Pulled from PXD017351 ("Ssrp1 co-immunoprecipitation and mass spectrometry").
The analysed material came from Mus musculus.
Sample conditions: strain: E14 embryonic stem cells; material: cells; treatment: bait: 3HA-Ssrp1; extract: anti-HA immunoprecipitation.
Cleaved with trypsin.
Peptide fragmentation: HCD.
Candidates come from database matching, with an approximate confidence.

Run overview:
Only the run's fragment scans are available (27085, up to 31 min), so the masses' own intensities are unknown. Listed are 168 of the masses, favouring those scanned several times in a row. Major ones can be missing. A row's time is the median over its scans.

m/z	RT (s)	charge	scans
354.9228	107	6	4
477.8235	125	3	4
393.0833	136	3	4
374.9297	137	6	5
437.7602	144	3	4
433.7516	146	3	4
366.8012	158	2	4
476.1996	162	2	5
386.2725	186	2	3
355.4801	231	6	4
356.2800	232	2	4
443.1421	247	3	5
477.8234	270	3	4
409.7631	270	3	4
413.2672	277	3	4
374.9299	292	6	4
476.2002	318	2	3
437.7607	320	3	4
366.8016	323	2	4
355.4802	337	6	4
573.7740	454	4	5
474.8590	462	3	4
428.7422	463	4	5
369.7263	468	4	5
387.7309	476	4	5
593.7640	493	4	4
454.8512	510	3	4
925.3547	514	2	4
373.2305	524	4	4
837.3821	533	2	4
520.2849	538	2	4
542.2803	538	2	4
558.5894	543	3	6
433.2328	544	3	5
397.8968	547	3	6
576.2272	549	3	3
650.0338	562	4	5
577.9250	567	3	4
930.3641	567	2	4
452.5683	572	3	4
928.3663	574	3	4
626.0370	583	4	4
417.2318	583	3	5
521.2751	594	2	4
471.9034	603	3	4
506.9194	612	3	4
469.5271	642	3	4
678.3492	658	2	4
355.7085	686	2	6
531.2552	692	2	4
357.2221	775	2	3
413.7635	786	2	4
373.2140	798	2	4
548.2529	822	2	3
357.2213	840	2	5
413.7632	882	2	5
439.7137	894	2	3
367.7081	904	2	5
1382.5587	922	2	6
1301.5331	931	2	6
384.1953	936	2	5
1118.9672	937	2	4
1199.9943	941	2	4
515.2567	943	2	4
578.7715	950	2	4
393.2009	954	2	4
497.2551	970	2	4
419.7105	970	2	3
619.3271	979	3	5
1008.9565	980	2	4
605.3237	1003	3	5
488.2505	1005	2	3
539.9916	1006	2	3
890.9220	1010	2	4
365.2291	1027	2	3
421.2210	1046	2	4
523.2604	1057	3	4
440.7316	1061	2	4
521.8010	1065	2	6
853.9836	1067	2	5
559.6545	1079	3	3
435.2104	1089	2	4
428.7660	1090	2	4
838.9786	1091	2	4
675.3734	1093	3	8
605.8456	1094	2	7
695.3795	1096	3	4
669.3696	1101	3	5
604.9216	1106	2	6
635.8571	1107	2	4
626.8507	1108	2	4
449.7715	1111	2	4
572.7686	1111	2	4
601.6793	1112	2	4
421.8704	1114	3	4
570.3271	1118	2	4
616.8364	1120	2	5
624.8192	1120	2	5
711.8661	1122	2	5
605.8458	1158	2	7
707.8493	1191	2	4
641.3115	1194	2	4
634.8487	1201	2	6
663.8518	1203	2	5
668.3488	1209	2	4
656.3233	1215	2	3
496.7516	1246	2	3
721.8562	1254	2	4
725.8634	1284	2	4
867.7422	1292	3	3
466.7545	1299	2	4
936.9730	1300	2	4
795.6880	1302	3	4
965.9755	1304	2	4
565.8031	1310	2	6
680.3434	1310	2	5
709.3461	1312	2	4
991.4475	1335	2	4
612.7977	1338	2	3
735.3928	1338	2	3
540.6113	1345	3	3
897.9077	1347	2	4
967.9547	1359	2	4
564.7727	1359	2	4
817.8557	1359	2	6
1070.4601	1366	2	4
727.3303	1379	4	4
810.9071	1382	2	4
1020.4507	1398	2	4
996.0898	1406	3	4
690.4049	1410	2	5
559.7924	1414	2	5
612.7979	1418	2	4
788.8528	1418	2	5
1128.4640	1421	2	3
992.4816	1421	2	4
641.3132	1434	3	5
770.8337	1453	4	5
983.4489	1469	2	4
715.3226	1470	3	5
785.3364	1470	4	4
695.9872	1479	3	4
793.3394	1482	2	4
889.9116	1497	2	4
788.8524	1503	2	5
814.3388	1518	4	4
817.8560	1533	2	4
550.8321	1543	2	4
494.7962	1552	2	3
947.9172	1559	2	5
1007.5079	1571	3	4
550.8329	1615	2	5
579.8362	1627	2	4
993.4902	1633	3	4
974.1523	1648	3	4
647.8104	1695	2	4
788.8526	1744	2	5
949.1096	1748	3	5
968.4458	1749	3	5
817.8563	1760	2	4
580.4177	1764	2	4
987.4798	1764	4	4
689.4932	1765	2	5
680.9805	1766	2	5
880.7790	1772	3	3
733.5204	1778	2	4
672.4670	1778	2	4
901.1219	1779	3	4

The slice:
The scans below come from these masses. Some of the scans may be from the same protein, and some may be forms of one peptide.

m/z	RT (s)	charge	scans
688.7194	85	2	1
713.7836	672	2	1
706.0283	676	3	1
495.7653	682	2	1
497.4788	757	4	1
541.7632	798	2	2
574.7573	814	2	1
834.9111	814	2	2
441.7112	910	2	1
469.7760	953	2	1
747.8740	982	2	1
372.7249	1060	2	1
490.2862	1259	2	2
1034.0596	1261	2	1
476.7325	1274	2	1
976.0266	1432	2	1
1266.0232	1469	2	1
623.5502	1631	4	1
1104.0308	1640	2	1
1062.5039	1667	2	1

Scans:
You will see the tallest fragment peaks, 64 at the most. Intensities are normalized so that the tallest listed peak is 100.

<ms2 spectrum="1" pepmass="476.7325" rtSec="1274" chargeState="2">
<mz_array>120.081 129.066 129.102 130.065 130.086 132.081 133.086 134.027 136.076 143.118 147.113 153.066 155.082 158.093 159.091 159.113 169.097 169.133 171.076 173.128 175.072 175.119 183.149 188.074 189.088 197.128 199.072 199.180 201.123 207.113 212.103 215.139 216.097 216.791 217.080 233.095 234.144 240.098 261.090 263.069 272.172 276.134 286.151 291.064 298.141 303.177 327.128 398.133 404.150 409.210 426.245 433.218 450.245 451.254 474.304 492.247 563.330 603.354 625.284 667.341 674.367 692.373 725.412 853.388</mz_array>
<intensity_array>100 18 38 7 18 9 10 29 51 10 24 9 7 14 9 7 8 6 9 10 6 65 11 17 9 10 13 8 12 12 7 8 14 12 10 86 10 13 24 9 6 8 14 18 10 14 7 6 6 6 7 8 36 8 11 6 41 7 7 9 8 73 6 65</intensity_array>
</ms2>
Match: MEEFLQR
ID confidence: fair, 80%
Protein: Protein prune homolog 2 (Prune2, Q52KR3), if the peptide is right
Assigned peaks:
120.081: imm(F)
158.093: y1-NH3
175.119: y1
233.095: a2
261.090: b2
286.151: y2-NH3
303.177: y2
563.330: y4
674.367: y5-H2O
692.373: y5

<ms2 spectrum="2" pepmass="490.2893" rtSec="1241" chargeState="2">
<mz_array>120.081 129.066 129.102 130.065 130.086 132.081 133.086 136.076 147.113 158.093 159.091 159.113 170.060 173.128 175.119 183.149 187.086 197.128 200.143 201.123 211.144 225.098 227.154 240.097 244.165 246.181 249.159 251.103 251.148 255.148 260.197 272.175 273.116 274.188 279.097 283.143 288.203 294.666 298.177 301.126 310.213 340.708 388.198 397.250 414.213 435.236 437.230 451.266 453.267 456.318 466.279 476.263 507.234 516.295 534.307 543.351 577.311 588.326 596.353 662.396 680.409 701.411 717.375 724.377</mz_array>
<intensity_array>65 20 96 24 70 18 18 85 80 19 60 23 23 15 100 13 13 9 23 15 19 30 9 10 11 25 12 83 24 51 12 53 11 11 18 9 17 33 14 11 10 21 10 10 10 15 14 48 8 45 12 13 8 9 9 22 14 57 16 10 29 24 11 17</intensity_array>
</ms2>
Match: WLHSPLVK
ID confidence: firm, 99%
Protein: Guanine nucleotide-binding protein-like 3-like protein (Gnl3l, Q6PGG6)
Assigned peaks:
129.102: y1-H2O
130.086: y1-NH3
147.113: y1
159.091: imm(W)
246.181: y2
298.177: int(SPL)
310.213: int(PLV)
340.708: y6++
397.250: y7++
435.236: int(LHSP)
437.230: b3
456.318: y4
543.351: y5
662.396: y6-H2O
680.409: y6

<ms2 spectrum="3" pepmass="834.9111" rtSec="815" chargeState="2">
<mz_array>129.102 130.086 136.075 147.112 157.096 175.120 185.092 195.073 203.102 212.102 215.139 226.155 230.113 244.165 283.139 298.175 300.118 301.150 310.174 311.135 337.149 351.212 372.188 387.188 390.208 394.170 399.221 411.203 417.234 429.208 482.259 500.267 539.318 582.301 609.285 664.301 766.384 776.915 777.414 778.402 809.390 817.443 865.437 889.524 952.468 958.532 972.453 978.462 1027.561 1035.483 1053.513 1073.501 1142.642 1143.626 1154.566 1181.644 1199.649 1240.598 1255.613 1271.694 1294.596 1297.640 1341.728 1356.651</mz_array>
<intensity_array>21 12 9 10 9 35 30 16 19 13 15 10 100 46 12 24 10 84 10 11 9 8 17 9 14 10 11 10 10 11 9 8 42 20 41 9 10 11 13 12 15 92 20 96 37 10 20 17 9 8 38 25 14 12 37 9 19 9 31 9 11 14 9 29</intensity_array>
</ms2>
Match: TQAAGPSS(ph)PPRPPTPK
ID confidence: good, 95%
Protein: DNA repair protein XRCC1 (Xrcc1, Q60596)
Assigned peaks:
129.102: y1-H2O
130.086: y1-NH3
147.112: y1
212.102: b2-H2O
226.155: y2-H2O
230.113: b2
244.165: y2
283.139: b3-H2O
301.150: b3
351.212: int(PPR)
372.188: b4
429.208: b5
539.318: y5
889.524: y8
1199.649: y12-H3PO4
1240.598: y11
1297.640: y12
1341.728: y14-H3PO4

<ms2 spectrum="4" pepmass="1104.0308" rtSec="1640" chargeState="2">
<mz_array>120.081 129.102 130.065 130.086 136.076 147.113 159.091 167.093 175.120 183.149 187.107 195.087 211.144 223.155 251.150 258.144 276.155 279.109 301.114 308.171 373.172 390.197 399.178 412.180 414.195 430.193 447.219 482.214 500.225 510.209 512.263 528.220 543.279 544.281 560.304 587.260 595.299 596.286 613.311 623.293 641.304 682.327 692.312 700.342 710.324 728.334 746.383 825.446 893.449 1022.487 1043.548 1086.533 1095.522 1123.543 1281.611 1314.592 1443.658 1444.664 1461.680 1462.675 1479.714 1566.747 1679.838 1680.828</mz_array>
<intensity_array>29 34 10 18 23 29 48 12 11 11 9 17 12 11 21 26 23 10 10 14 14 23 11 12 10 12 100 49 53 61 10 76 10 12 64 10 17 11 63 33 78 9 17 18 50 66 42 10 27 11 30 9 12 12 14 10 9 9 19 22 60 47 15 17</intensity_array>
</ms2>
Match: EGFGHLSPTGTTEFWLGNEK
ID confidence: firm, 99%
Protein: Fibrinogen gamma chain (Fgg, Q8VCM7)
Assigned peaks:
120.081: imm(F)
129.102: y1-H2O
130.086: y1-NH3
147.113: y1
159.091: imm(W)
167.093: int(GH-CO)
195.087: int(GH)
223.155: int(HL-CO)
251.150: int(HL)
258.144: y2-H2O
276.155: y2
301.114: int(GNE)
308.171: int(GHL)
373.172: y3-NH3
390.197: y3
399.178: int(GFGH)
414.195: int(LGNE)
430.193: y4-NH3
447.219: y4
500.225: a5
510.209: b5-H2O
528.220: b5
543.279: y5-NH3
560.304: y5
613.311: a6
623.293: b6-H2O
641.304: b6
700.342: a7
710.324: b7-H2O
728.334: b7
746.383: y6
893.449: y7
1022.487: y8
1123.543: y9
1281.611: y11
1314.592: b13
1443.658: b14-H2O
1444.664: b14-H2O iso1
1462.675: y13-NH3
1479.714: y13
1566.747: y14
1679.838: y15
1680.828: y15 iso1

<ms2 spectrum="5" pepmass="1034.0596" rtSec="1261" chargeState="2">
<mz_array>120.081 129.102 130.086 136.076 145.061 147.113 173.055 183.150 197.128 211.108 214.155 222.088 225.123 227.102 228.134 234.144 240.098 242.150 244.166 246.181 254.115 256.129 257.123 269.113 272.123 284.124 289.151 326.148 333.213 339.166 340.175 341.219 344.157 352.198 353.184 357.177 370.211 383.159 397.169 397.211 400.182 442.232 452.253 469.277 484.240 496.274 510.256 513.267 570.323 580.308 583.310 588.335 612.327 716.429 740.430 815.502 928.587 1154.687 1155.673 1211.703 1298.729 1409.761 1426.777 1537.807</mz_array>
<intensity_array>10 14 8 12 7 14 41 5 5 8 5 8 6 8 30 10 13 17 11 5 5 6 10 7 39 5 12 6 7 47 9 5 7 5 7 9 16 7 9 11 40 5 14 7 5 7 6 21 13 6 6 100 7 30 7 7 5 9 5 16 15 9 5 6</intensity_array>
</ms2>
Match: no confident match

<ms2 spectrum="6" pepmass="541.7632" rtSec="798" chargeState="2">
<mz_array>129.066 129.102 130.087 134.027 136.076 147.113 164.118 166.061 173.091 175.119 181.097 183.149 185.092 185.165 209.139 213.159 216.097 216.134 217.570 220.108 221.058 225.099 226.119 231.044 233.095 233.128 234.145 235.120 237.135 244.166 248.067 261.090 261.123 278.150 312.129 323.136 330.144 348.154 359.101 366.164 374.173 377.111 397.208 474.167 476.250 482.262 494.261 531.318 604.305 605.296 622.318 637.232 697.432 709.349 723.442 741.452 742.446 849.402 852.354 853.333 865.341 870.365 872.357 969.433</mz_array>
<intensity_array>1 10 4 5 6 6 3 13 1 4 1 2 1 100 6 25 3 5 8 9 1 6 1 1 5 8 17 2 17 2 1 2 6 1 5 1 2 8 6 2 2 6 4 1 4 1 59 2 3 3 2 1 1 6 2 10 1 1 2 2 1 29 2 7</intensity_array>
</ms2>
Match: IVC[+58.0055]SQPYSK
ID confidence: good, 90%
Protein: DNA repair protein XRCC1 (Xrcc1, Q60596)
Assigned peaks:
129.102: y1-H2O
130.087: y1-NH3
136.076: imm(Y)
147.113: y1
185.165: a2
213.159: b2
216.097: int(SQ)
216.134: y2-H2O
226.119: int(QP)
233.095: int(VC[+58.0055]-CO)
233.128: int(PY-CO)
234.145: y2
261.090: int(VC[+58.0055])
261.123: int(PY)
330.144: int(PYS-H2O)
348.154: int(PYS)
359.101: int(C[+58.0055]SQ-H2O)
374.173: b3
377.111: int(C[+58.0055]SQ)
397.208: y3
474.167: int(C[+58.0055]SQP)
476.250: y4-H2O
494.261: y4
604.305: y5-H2O
605.296: y5-NH3
622.318: y5
709.349: y6
852.354: y7-H2O
853.333: y7-NH3
870.365: y7
969.433: y8

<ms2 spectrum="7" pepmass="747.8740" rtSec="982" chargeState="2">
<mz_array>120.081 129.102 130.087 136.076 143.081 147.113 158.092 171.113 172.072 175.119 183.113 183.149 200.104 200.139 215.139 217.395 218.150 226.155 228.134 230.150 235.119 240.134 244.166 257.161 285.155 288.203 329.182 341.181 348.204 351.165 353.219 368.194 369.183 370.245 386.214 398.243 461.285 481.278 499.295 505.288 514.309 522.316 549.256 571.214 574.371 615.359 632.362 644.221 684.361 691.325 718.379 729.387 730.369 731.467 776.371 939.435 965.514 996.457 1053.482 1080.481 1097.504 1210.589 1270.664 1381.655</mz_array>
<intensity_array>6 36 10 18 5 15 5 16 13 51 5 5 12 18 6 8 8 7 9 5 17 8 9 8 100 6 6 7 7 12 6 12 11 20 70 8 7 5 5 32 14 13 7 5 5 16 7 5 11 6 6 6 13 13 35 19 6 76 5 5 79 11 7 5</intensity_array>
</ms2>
Match: IGNLTGYC[+58.0055]TKPNR
ID confidence: good, 90%
Protein: Guanine nucleotide-binding protein-like 3-like protein (Gnl3l, Q6PGG6)
Assigned peaks:
136.076: imm(Y)
158.092: y1-NH3
171.113: b2
172.072: int(GN)
175.119: y1
200.139: int(NL-CO)
215.139: int(LT)
226.155: int(KP)
228.134: int(NL)
230.150: int(TK)
257.161: a3
285.155: b3
329.182: int(NLT)
370.245: a4
386.214: y3
398.243: b4
481.278: b5-H2O
514.309: y4
549.256: y9++
615.359: y5
691.325: y12++
776.371: y6
939.435: y7
996.457: y8
1080.481: y9-NH3
1097.504: y9
1210.589: y10
1381.655: y12

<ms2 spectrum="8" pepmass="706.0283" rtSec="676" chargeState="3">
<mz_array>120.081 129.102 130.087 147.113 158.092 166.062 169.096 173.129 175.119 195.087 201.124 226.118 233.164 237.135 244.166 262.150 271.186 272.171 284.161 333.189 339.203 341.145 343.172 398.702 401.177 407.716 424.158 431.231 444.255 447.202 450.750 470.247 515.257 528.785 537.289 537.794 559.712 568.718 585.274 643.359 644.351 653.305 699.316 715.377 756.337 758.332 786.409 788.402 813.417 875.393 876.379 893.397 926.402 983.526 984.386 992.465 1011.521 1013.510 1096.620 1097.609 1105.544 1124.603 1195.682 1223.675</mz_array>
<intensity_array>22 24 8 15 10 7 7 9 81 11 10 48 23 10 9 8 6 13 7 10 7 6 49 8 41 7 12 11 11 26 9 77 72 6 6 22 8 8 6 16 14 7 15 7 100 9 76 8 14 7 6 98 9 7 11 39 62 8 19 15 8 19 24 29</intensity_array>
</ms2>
Match: VTSRPSSAPQIVHGNDHASR
ID confidence: firm, 99%
Protein: Guanine nucleotide-binding protein-like 3-like protein (Gnl3l, Q6PGG6)
Assigned peaks:
158.092: y1-NH3
169.096: int(AP)
173.129: a2
175.119: y1
195.087: int(HG)
201.124: b2
226.118: int(PQ)
237.135: int(VH)
262.150: y2
333.189: y3
339.203: int(PQI)
424.158: int(HGND)
444.255: b4
447.202: y8++
470.247: y4
585.274: y5
699.316: y6
715.377: b7
756.337: y7
786.409: b8
875.393: y8-H2O
893.397: y8
983.526: a10
992.465: y9
1011.521: b10
1105.544: y10
1124.603: b11
1195.682: a12
1223.675: b12

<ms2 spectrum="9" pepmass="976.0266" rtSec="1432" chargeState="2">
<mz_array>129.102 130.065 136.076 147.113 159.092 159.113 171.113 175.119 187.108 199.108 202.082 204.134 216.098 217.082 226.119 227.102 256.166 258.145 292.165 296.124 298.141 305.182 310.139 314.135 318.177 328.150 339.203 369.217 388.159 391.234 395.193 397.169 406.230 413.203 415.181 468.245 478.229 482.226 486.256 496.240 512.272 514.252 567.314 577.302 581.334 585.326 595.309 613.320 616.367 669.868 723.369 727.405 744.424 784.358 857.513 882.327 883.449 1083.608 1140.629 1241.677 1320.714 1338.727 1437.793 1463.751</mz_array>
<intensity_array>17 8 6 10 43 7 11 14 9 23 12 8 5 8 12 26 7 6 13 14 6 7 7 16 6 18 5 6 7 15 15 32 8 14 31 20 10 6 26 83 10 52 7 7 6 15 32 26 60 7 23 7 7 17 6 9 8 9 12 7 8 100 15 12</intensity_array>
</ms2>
Match: TPESVVPTGPELQPLTSAK
ID confidence: firm, 99%
Protein: Mediator of DNA damage checkpoint protein 1 (Mdc1, Q5PSV9)
Assigned peaks:
129.102: y1-H2O
147.113: y1
159.113: int(SV-CO)
171.113: a2
187.108: int(SV)
199.108: b2
217.082: int(ES)
226.119: int(QP)
227.102: int(PE)
296.124: int(PES-H2O)
305.182: y3
310.139: b3-H2O
314.135: int(PES)
328.150: b3
339.203: int(LQP)
397.169: b4-H2O
406.230: y4
413.203: int(PESV)
415.181: b4
468.245: int(PELQ)
482.226: int(PTGPE)
486.256: a5
496.240: b5-H2O
512.272: int(PESVV)
514.252: b5
585.326: a6
595.309: b6-H2O
613.320: b6
616.367: y6
669.868: y13++
727.405: y7-NH3
744.424: y7
857.513: y8
1083.608: y10
1140.629: y11
1241.677: y12
1320.714: y13-H2O
1338.727: y13
1437.793: y14

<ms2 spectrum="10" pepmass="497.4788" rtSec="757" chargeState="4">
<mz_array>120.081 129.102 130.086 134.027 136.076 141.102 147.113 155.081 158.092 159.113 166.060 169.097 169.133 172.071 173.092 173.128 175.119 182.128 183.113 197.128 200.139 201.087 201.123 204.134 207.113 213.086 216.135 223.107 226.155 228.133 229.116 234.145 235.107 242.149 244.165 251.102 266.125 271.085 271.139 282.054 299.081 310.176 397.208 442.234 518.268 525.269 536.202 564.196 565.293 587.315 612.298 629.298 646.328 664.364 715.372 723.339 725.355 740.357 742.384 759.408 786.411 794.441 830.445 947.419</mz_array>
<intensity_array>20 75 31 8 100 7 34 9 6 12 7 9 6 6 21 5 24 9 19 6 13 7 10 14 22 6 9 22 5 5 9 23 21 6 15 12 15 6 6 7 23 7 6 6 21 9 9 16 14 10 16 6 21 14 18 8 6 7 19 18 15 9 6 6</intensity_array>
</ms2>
Match: C[+58.0055]HAGHLNGVYHQGGTYSK
ID confidence: good, 90%
Protein: Fibrinogen gamma chain (Fgg, Q8VCM7)
Assigned peaks:
129.102: y1-H2O
130.086: y1-NH3
134.027: a1
136.076: imm(Y)
147.113: y1
216.135: y2-H2O
234.145: y2
266.125: int(HAG)
271.085: a2
271.139: int(NGV)
299.081: b2
397.208: y3
536.202: a5
564.196: b5
612.298: y6
740.357: y7
947.419: b9

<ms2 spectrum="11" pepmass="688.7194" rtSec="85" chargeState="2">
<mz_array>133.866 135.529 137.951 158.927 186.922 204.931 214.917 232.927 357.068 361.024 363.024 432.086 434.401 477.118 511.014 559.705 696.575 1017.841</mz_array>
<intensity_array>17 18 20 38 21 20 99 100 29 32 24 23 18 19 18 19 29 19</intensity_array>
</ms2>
Match: unknown

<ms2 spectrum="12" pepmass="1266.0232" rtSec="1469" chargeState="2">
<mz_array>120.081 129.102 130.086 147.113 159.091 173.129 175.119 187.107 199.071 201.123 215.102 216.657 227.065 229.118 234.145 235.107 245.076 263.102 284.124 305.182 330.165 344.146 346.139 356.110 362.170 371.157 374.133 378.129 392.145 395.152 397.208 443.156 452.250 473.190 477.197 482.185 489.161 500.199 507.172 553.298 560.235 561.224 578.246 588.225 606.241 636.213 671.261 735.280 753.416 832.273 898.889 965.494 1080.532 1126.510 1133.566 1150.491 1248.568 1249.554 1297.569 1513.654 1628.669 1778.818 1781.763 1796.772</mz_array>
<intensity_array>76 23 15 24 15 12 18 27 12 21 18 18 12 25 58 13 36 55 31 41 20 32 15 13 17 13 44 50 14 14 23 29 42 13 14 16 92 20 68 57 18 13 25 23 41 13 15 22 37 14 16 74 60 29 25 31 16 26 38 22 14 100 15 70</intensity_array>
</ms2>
Match: EDFDVEPADSEGNC[+58.0055]PDSLTFASK
ID confidence: good, 90%
Protein: Complement C1s-1 subcomponent (C1s1, Q8CG14)
Assigned peaks:
120.081: imm(F)
129.102: y1-H2O
130.086: y1-NH3
147.113: y1
173.129: int(SL-CO)
187.107: int(DV-CO)
201.123: int(SL)
215.102: int(DV)
227.065: b2-H2O
229.118: int(VE)
234.145: y2
235.107: int(DF-CO)
245.076: b2
263.102: int(DF)
284.124: int(PAD)
305.182: y3
344.146: int(DVE)
362.170: int(FDV)
371.157: int(PADS)
374.133: b3-H2O
378.129: int(DFD)
392.145: b3
397.208: int(VEPA)
452.250: y4
477.197: int(DFDV)
489.161: b4-H2O
500.199: int(PADSE)
507.172: b4
553.298: y5
578.246: a5
588.225: b5-H2O
606.241: b5
735.280: b6
753.416: y7
898.889: y17++
965.494: y9
1126.510: y10
1297.569: y12
1513.654: y14
1628.669: y15
1796.772: y17

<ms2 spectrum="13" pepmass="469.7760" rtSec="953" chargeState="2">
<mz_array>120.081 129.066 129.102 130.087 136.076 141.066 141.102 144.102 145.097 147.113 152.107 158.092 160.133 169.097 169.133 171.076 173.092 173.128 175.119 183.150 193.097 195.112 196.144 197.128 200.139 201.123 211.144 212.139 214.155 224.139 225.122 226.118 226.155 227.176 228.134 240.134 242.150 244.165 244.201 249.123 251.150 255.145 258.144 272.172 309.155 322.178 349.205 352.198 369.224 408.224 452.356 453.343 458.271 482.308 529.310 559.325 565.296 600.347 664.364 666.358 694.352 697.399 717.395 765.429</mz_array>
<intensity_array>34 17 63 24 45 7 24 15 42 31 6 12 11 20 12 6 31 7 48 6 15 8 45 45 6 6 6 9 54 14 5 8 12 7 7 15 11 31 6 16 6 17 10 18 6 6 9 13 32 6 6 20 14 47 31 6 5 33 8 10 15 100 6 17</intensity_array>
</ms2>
Match: QLPAASVPR
ID confidence: firm, 99%
Protein: Aurora kinase A (Aurka, P97477)
Assigned peaks:
158.092: y1-NH3
175.119: y1
214.155: a2
224.139: b2-H2O
225.122: b2-NH3
240.134: int(PAA)
242.150: b2
255.145: y2-NH3
258.144: int(ASV)
272.172: y2
322.178: b3-NH3
349.205: y7++
458.271: y4
529.310: y5
600.347: y6
697.399: y7

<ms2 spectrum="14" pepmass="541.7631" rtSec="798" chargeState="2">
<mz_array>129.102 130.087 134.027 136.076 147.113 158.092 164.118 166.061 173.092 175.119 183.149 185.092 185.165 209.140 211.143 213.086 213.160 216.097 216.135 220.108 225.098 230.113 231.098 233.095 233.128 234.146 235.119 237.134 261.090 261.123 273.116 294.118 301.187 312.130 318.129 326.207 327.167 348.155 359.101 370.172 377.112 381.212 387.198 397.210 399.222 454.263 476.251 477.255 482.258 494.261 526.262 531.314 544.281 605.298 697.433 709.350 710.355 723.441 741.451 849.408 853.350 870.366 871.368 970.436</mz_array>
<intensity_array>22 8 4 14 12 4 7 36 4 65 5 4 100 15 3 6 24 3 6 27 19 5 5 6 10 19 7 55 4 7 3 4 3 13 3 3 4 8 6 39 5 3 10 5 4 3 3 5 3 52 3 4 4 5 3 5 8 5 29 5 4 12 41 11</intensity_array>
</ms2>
Same precursor as scan 6 and at about the same time. The peaks in common include that scan's b2, y1, y2, y3, y4, y6 and y7.
Match: IVC[+58.0055]SQPYSK
ID confidence: good, 90%
Protein: DNA repair protein XRCC1 (Xrcc1, Q60596)
Assigned peaks:
129.102: y1-H2O
130.087: y1-NH3
136.076: imm(Y)
147.113: y1
185.165: a2
213.160: b2
216.135: y2-H2O
234.146: y2
348.155: int(PYS)
359.101: int(C[+58.0055]SQ-H2O)
377.112: int(C[+58.0055]SQ)
397.210: y3
476.251: y4-H2O
494.261: y4
605.298: y5-NH3
709.350: y6
870.366: y7

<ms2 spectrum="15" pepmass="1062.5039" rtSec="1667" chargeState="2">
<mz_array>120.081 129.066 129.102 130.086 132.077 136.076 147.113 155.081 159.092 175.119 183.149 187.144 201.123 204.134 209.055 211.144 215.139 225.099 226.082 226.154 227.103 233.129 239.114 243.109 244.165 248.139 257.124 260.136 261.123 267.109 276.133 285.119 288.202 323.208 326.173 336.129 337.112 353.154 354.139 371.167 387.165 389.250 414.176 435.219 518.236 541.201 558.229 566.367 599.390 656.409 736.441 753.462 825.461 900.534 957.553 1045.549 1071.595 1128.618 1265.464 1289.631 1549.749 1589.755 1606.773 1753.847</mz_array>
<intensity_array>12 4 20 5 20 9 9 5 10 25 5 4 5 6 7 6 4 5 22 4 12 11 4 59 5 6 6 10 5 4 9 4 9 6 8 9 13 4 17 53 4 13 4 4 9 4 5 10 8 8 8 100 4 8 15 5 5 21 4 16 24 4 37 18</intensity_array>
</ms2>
Match: NQQFGPYC[+58.0055]GNGFPGPLTIR
ID confidence: good, 90%
Protein: Complement C1s-1 subcomponent (C1s1, Q8CG14)
Assigned peaks:
120.081: imm(F)
136.076: imm(Y)
155.081: int(GP)
175.119: y1
183.149: int(PL-CO)
187.144: int(LT-CO)
211.144: int(PL)
215.139: int(LT)
225.099: b2-H2O
226.082: b2-NH3
233.129: int(PY-CO)
243.109: b2
248.139: int(QF-CO)
257.124: int(QQ)
261.123: int(PY)
276.133: int(QF)
288.202: y2
353.154: b3-H2O
354.139: b3-NH3
371.167: b3
389.250: y3
518.236: b4
558.229: b5-NH3
599.390: y5
656.409: y6
736.441: y7-NH3
753.462: y7
900.534: y8
957.553: y9
1071.595: y10
1128.618: y11
1289.631: y12
1549.749: y14
1589.755: y15-NH3
1606.773: y15
1753.847: y16

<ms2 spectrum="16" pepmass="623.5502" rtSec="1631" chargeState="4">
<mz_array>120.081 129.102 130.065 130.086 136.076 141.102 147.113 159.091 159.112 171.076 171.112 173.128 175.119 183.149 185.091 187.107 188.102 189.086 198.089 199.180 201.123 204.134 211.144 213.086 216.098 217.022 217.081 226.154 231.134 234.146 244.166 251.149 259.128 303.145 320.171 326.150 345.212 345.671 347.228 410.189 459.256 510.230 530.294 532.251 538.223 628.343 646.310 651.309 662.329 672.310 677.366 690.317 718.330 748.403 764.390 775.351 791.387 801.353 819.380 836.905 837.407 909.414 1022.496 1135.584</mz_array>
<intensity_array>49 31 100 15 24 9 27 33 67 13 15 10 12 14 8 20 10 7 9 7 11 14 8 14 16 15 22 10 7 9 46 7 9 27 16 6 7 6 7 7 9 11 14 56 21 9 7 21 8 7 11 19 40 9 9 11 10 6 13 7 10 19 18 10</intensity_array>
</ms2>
Match: YRPDWTPDSTHLIC[+58.0055]AFANTPK
ID confidence: good, 90%
Protein: DNA repair protein XRCC1 (Xrcc1, Q60596)
Assigned peaks:
120.081: imm(F)
129.102: y1-H2O
130.086: y1-NH3
136.076: imm(Y)
147.113: y1
159.091: imm(W)
171.076: int(ST-H2O)
185.091: int(PD-CO)
188.102: int(NT-CO)
189.086: int(ST)
198.089: int(NT-H2O)
213.086: int(PD)
216.098: int(NT)
226.154: y2-H2O
244.166: y2
251.149: int(HL)
303.145: b2-NH3
320.171: b2
345.212: y3
410.189: b6++
459.256: y4
530.294: y5
532.251: b4
538.223: int(PDSTH)
651.309: int(PDSTHL)
677.366: y6
718.330: b5
748.403: y7
791.387: a6
819.380: b6
836.905: y15++
837.407: y15++ iso1
909.414: y8
1022.496: y9
1135.584: y10

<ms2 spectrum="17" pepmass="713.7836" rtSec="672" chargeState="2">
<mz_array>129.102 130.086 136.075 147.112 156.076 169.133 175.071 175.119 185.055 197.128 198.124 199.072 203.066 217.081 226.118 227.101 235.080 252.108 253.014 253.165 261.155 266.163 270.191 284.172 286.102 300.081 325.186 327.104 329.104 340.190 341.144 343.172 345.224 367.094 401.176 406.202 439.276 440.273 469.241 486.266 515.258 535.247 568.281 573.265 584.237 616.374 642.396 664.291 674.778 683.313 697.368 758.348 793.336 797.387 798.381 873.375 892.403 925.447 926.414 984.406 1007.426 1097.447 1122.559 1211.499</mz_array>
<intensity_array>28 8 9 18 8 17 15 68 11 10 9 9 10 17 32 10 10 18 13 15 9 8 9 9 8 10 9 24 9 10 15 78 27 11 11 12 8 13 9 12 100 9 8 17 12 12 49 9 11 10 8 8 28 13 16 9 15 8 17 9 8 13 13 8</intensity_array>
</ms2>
Match: DSDTDVEEESSGR as its M+1 isotope
ID confidence: firm, 99%
Protein: Mediator of DNA damage checkpoint protein 1 (Mdc1, Q5PSV9)
Assigned peaks:
175.071: a2
175.119: y1
185.055: b2-H2O
203.066: b2
300.081: b3-H2O
406.202: y4
535.247: y5
664.291: y6
793.336: y7
892.403: y8
1007.426: y9

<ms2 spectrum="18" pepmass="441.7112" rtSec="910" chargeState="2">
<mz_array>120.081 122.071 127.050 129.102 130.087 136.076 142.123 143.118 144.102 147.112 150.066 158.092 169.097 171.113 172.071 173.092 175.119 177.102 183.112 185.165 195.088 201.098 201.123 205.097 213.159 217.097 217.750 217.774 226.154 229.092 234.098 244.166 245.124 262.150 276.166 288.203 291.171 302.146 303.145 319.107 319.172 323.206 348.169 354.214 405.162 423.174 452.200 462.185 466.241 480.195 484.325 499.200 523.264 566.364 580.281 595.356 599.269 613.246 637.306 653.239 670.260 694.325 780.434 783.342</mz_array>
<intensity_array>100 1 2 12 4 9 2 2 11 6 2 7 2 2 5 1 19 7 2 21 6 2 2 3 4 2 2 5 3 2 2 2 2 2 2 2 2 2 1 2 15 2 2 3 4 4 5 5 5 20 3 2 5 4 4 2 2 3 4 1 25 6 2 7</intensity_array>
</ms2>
Match: VLGNYC[+58.0055]R
ID confidence: good, 90%
Protein: Guanine nucleotide-binding protein-like 3-like protein (Gnl3l, Q6PGG6)
Assigned peaks:
136.076: imm(Y)
158.092: y1-NH3
175.119: y1
185.165: a2
213.159: b2
319.107: y2-NH3
499.200: y3
613.246: y4
653.239: y5-NH3
670.260: y5
783.342: y6

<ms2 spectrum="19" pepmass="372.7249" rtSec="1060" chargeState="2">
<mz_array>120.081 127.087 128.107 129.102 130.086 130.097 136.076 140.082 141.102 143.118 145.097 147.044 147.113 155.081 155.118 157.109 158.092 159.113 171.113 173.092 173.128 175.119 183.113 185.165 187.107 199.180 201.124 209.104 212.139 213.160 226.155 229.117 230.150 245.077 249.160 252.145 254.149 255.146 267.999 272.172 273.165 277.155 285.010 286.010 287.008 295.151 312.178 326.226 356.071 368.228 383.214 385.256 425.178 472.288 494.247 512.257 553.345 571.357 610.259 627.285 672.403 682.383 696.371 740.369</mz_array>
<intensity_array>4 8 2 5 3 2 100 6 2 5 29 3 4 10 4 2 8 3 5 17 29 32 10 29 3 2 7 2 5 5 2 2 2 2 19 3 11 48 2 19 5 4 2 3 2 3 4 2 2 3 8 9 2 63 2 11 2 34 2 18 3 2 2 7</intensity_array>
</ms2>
Match: no peptide assigned

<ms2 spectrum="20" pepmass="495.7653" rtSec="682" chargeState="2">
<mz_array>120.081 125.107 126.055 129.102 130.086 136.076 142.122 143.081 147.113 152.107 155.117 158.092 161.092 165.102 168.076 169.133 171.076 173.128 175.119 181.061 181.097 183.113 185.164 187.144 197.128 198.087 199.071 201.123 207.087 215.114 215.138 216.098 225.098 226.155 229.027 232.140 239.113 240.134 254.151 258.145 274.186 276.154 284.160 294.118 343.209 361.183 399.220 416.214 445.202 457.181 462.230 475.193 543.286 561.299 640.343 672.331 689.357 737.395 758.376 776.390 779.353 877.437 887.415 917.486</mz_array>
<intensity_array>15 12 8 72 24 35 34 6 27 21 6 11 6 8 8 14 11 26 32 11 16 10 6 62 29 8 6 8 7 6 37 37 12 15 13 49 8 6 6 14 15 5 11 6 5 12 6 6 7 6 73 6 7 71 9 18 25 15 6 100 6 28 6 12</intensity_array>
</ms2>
Match: LTSQVTEGR
ID confidence: firm, 99%
Protein: Mediator of DNA damage checkpoint protein 1 (Mdc1, Q5PSV9)
Assigned peaks:
158.092: y1-NH3
173.128: int(VT-CO)
175.119: y1
183.113: int(VT-H2O)
187.144: a2
197.128: b2-H2O
198.087: int(SQ-H2O)
201.123: int(VT)
215.114: y2-NH3
215.138: b2
216.098: int(SQ)
232.140: y2
284.160: b3-H2O
361.183: y3
416.214: int(TSQV)
445.202: y4-NH3
462.230: y4
543.286: y5-H2O
561.299: y5
672.331: y6-NH3
689.357: y6
758.376: y7-H2O
776.390: y7
877.437: y8

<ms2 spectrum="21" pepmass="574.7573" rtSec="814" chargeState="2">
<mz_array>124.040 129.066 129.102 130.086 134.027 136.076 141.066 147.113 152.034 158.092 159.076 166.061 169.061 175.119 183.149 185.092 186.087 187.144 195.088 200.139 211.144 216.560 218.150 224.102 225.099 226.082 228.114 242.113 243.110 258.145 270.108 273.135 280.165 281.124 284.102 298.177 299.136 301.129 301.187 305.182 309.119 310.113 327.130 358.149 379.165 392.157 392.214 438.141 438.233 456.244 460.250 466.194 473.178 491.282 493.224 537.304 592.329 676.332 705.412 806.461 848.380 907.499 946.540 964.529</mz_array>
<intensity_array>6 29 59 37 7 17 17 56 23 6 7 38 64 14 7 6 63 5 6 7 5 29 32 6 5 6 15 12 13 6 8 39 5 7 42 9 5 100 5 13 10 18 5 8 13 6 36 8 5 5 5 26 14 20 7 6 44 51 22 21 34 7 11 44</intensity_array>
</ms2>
Match: YHGDPISC[+58.0055]AK
ID confidence: good, 90%
Protein: Complement C1s-1 subcomponent (C1s1, Q8CG14)
Assigned peaks:
129.102: y1-H2O
130.086: y1-NH3
136.076: imm(Y)
147.113: y1
200.139: y2-H2O
218.150: y2
270.108: int(GDP)
273.135: a2
280.165: int(PIS-H2O)
298.177: int(PIS)
301.129: b2
310.113: int(HGD)
358.149: b3
379.165: y3
466.194: y4
473.178: b4
493.224: y9++
676.332: y6
848.380: y8

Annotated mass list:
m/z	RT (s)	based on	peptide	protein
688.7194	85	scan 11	unknown	-
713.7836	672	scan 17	DSDTDVEEESSGR as its M+1 isotope	Mdc1
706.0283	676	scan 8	VTSRPSSAPQIVHGNDHASR	Gnl3l
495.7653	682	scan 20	LTSQVTEGR	Mdc1
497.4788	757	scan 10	C[+58.0055]HAGHLNGVYHQGGTYSK	Fgg
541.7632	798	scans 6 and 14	IVC[+58.0055]SQPYSK	Xrcc1
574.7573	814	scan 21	YHGDPISC[+58.0055]AK	C1s1
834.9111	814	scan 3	TQAAGPSS(ph)PPRPPTPK	Xrcc1
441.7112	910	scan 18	VLGNYC[+58.0055]R	Gnl3l
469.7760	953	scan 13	QLPAASVPR	Aurka
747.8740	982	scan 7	IGNLTGYC[+58.0055]TKPNR	Gnl3l
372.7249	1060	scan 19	unknown	-
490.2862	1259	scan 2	WLHSPLVK	Gnl3l
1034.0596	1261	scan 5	unknown	-
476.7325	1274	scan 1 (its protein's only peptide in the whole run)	MEEFLQR (uncertain)	Prune2, if the peptide is right (rests on one peptide)
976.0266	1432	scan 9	TPESVVPTGPELQPLTSAK	Mdc1
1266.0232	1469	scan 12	EDFDVEPADSEGNC[+58.0055]PDSLTFASK	C1s1
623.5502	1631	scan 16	YRPDWTPDSTHLIC[+58.0055]AFANTPK	Xrcc1
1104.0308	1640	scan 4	EGFGHLSPTGTTEFWLGNEK	Fgg
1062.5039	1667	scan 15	NQQFGPYC[+58.0055]GNGFPGPLTIR	C1s1

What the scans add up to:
- Scans 2, 7, 8 and 18: 4 peptides of Guanine nucleotide-binding protein-like 3-like protein (Gnl3l, Q6PGG6). These scans cover residues 29-48, 233-239, 456-463 and 477-489 of its 577 residues.
- Scans 3, 6, 14 and 16: 3 peptides of DNA repair protein XRCC1 (Xrcc1, Q60596). These scans cover residues 132-140, 349-369 and 439-454 of its 631 residues.
- Scans 4 and 10: 2 peptides of Fibrinogen gamma chain (Fgg, Q8VCM7). These scans cover residues 238-257 and 364-381 of its 436 residues.
- Scans 9, 17 and 20: 3 peptides of Mediator of DNA damage checkpoint protein 1 (Mdc1, Q5PSV9). These scans cover residues 441-453, 1081-1089 and 1212-1230 of its 1707 residues.
- Scans 12, 15 and 21: 3 peptides of Complement C1s-1 subcomponent (C1s1, Q8CG14). These scans cover residues 221-262 and 287-296 of its 688 residues.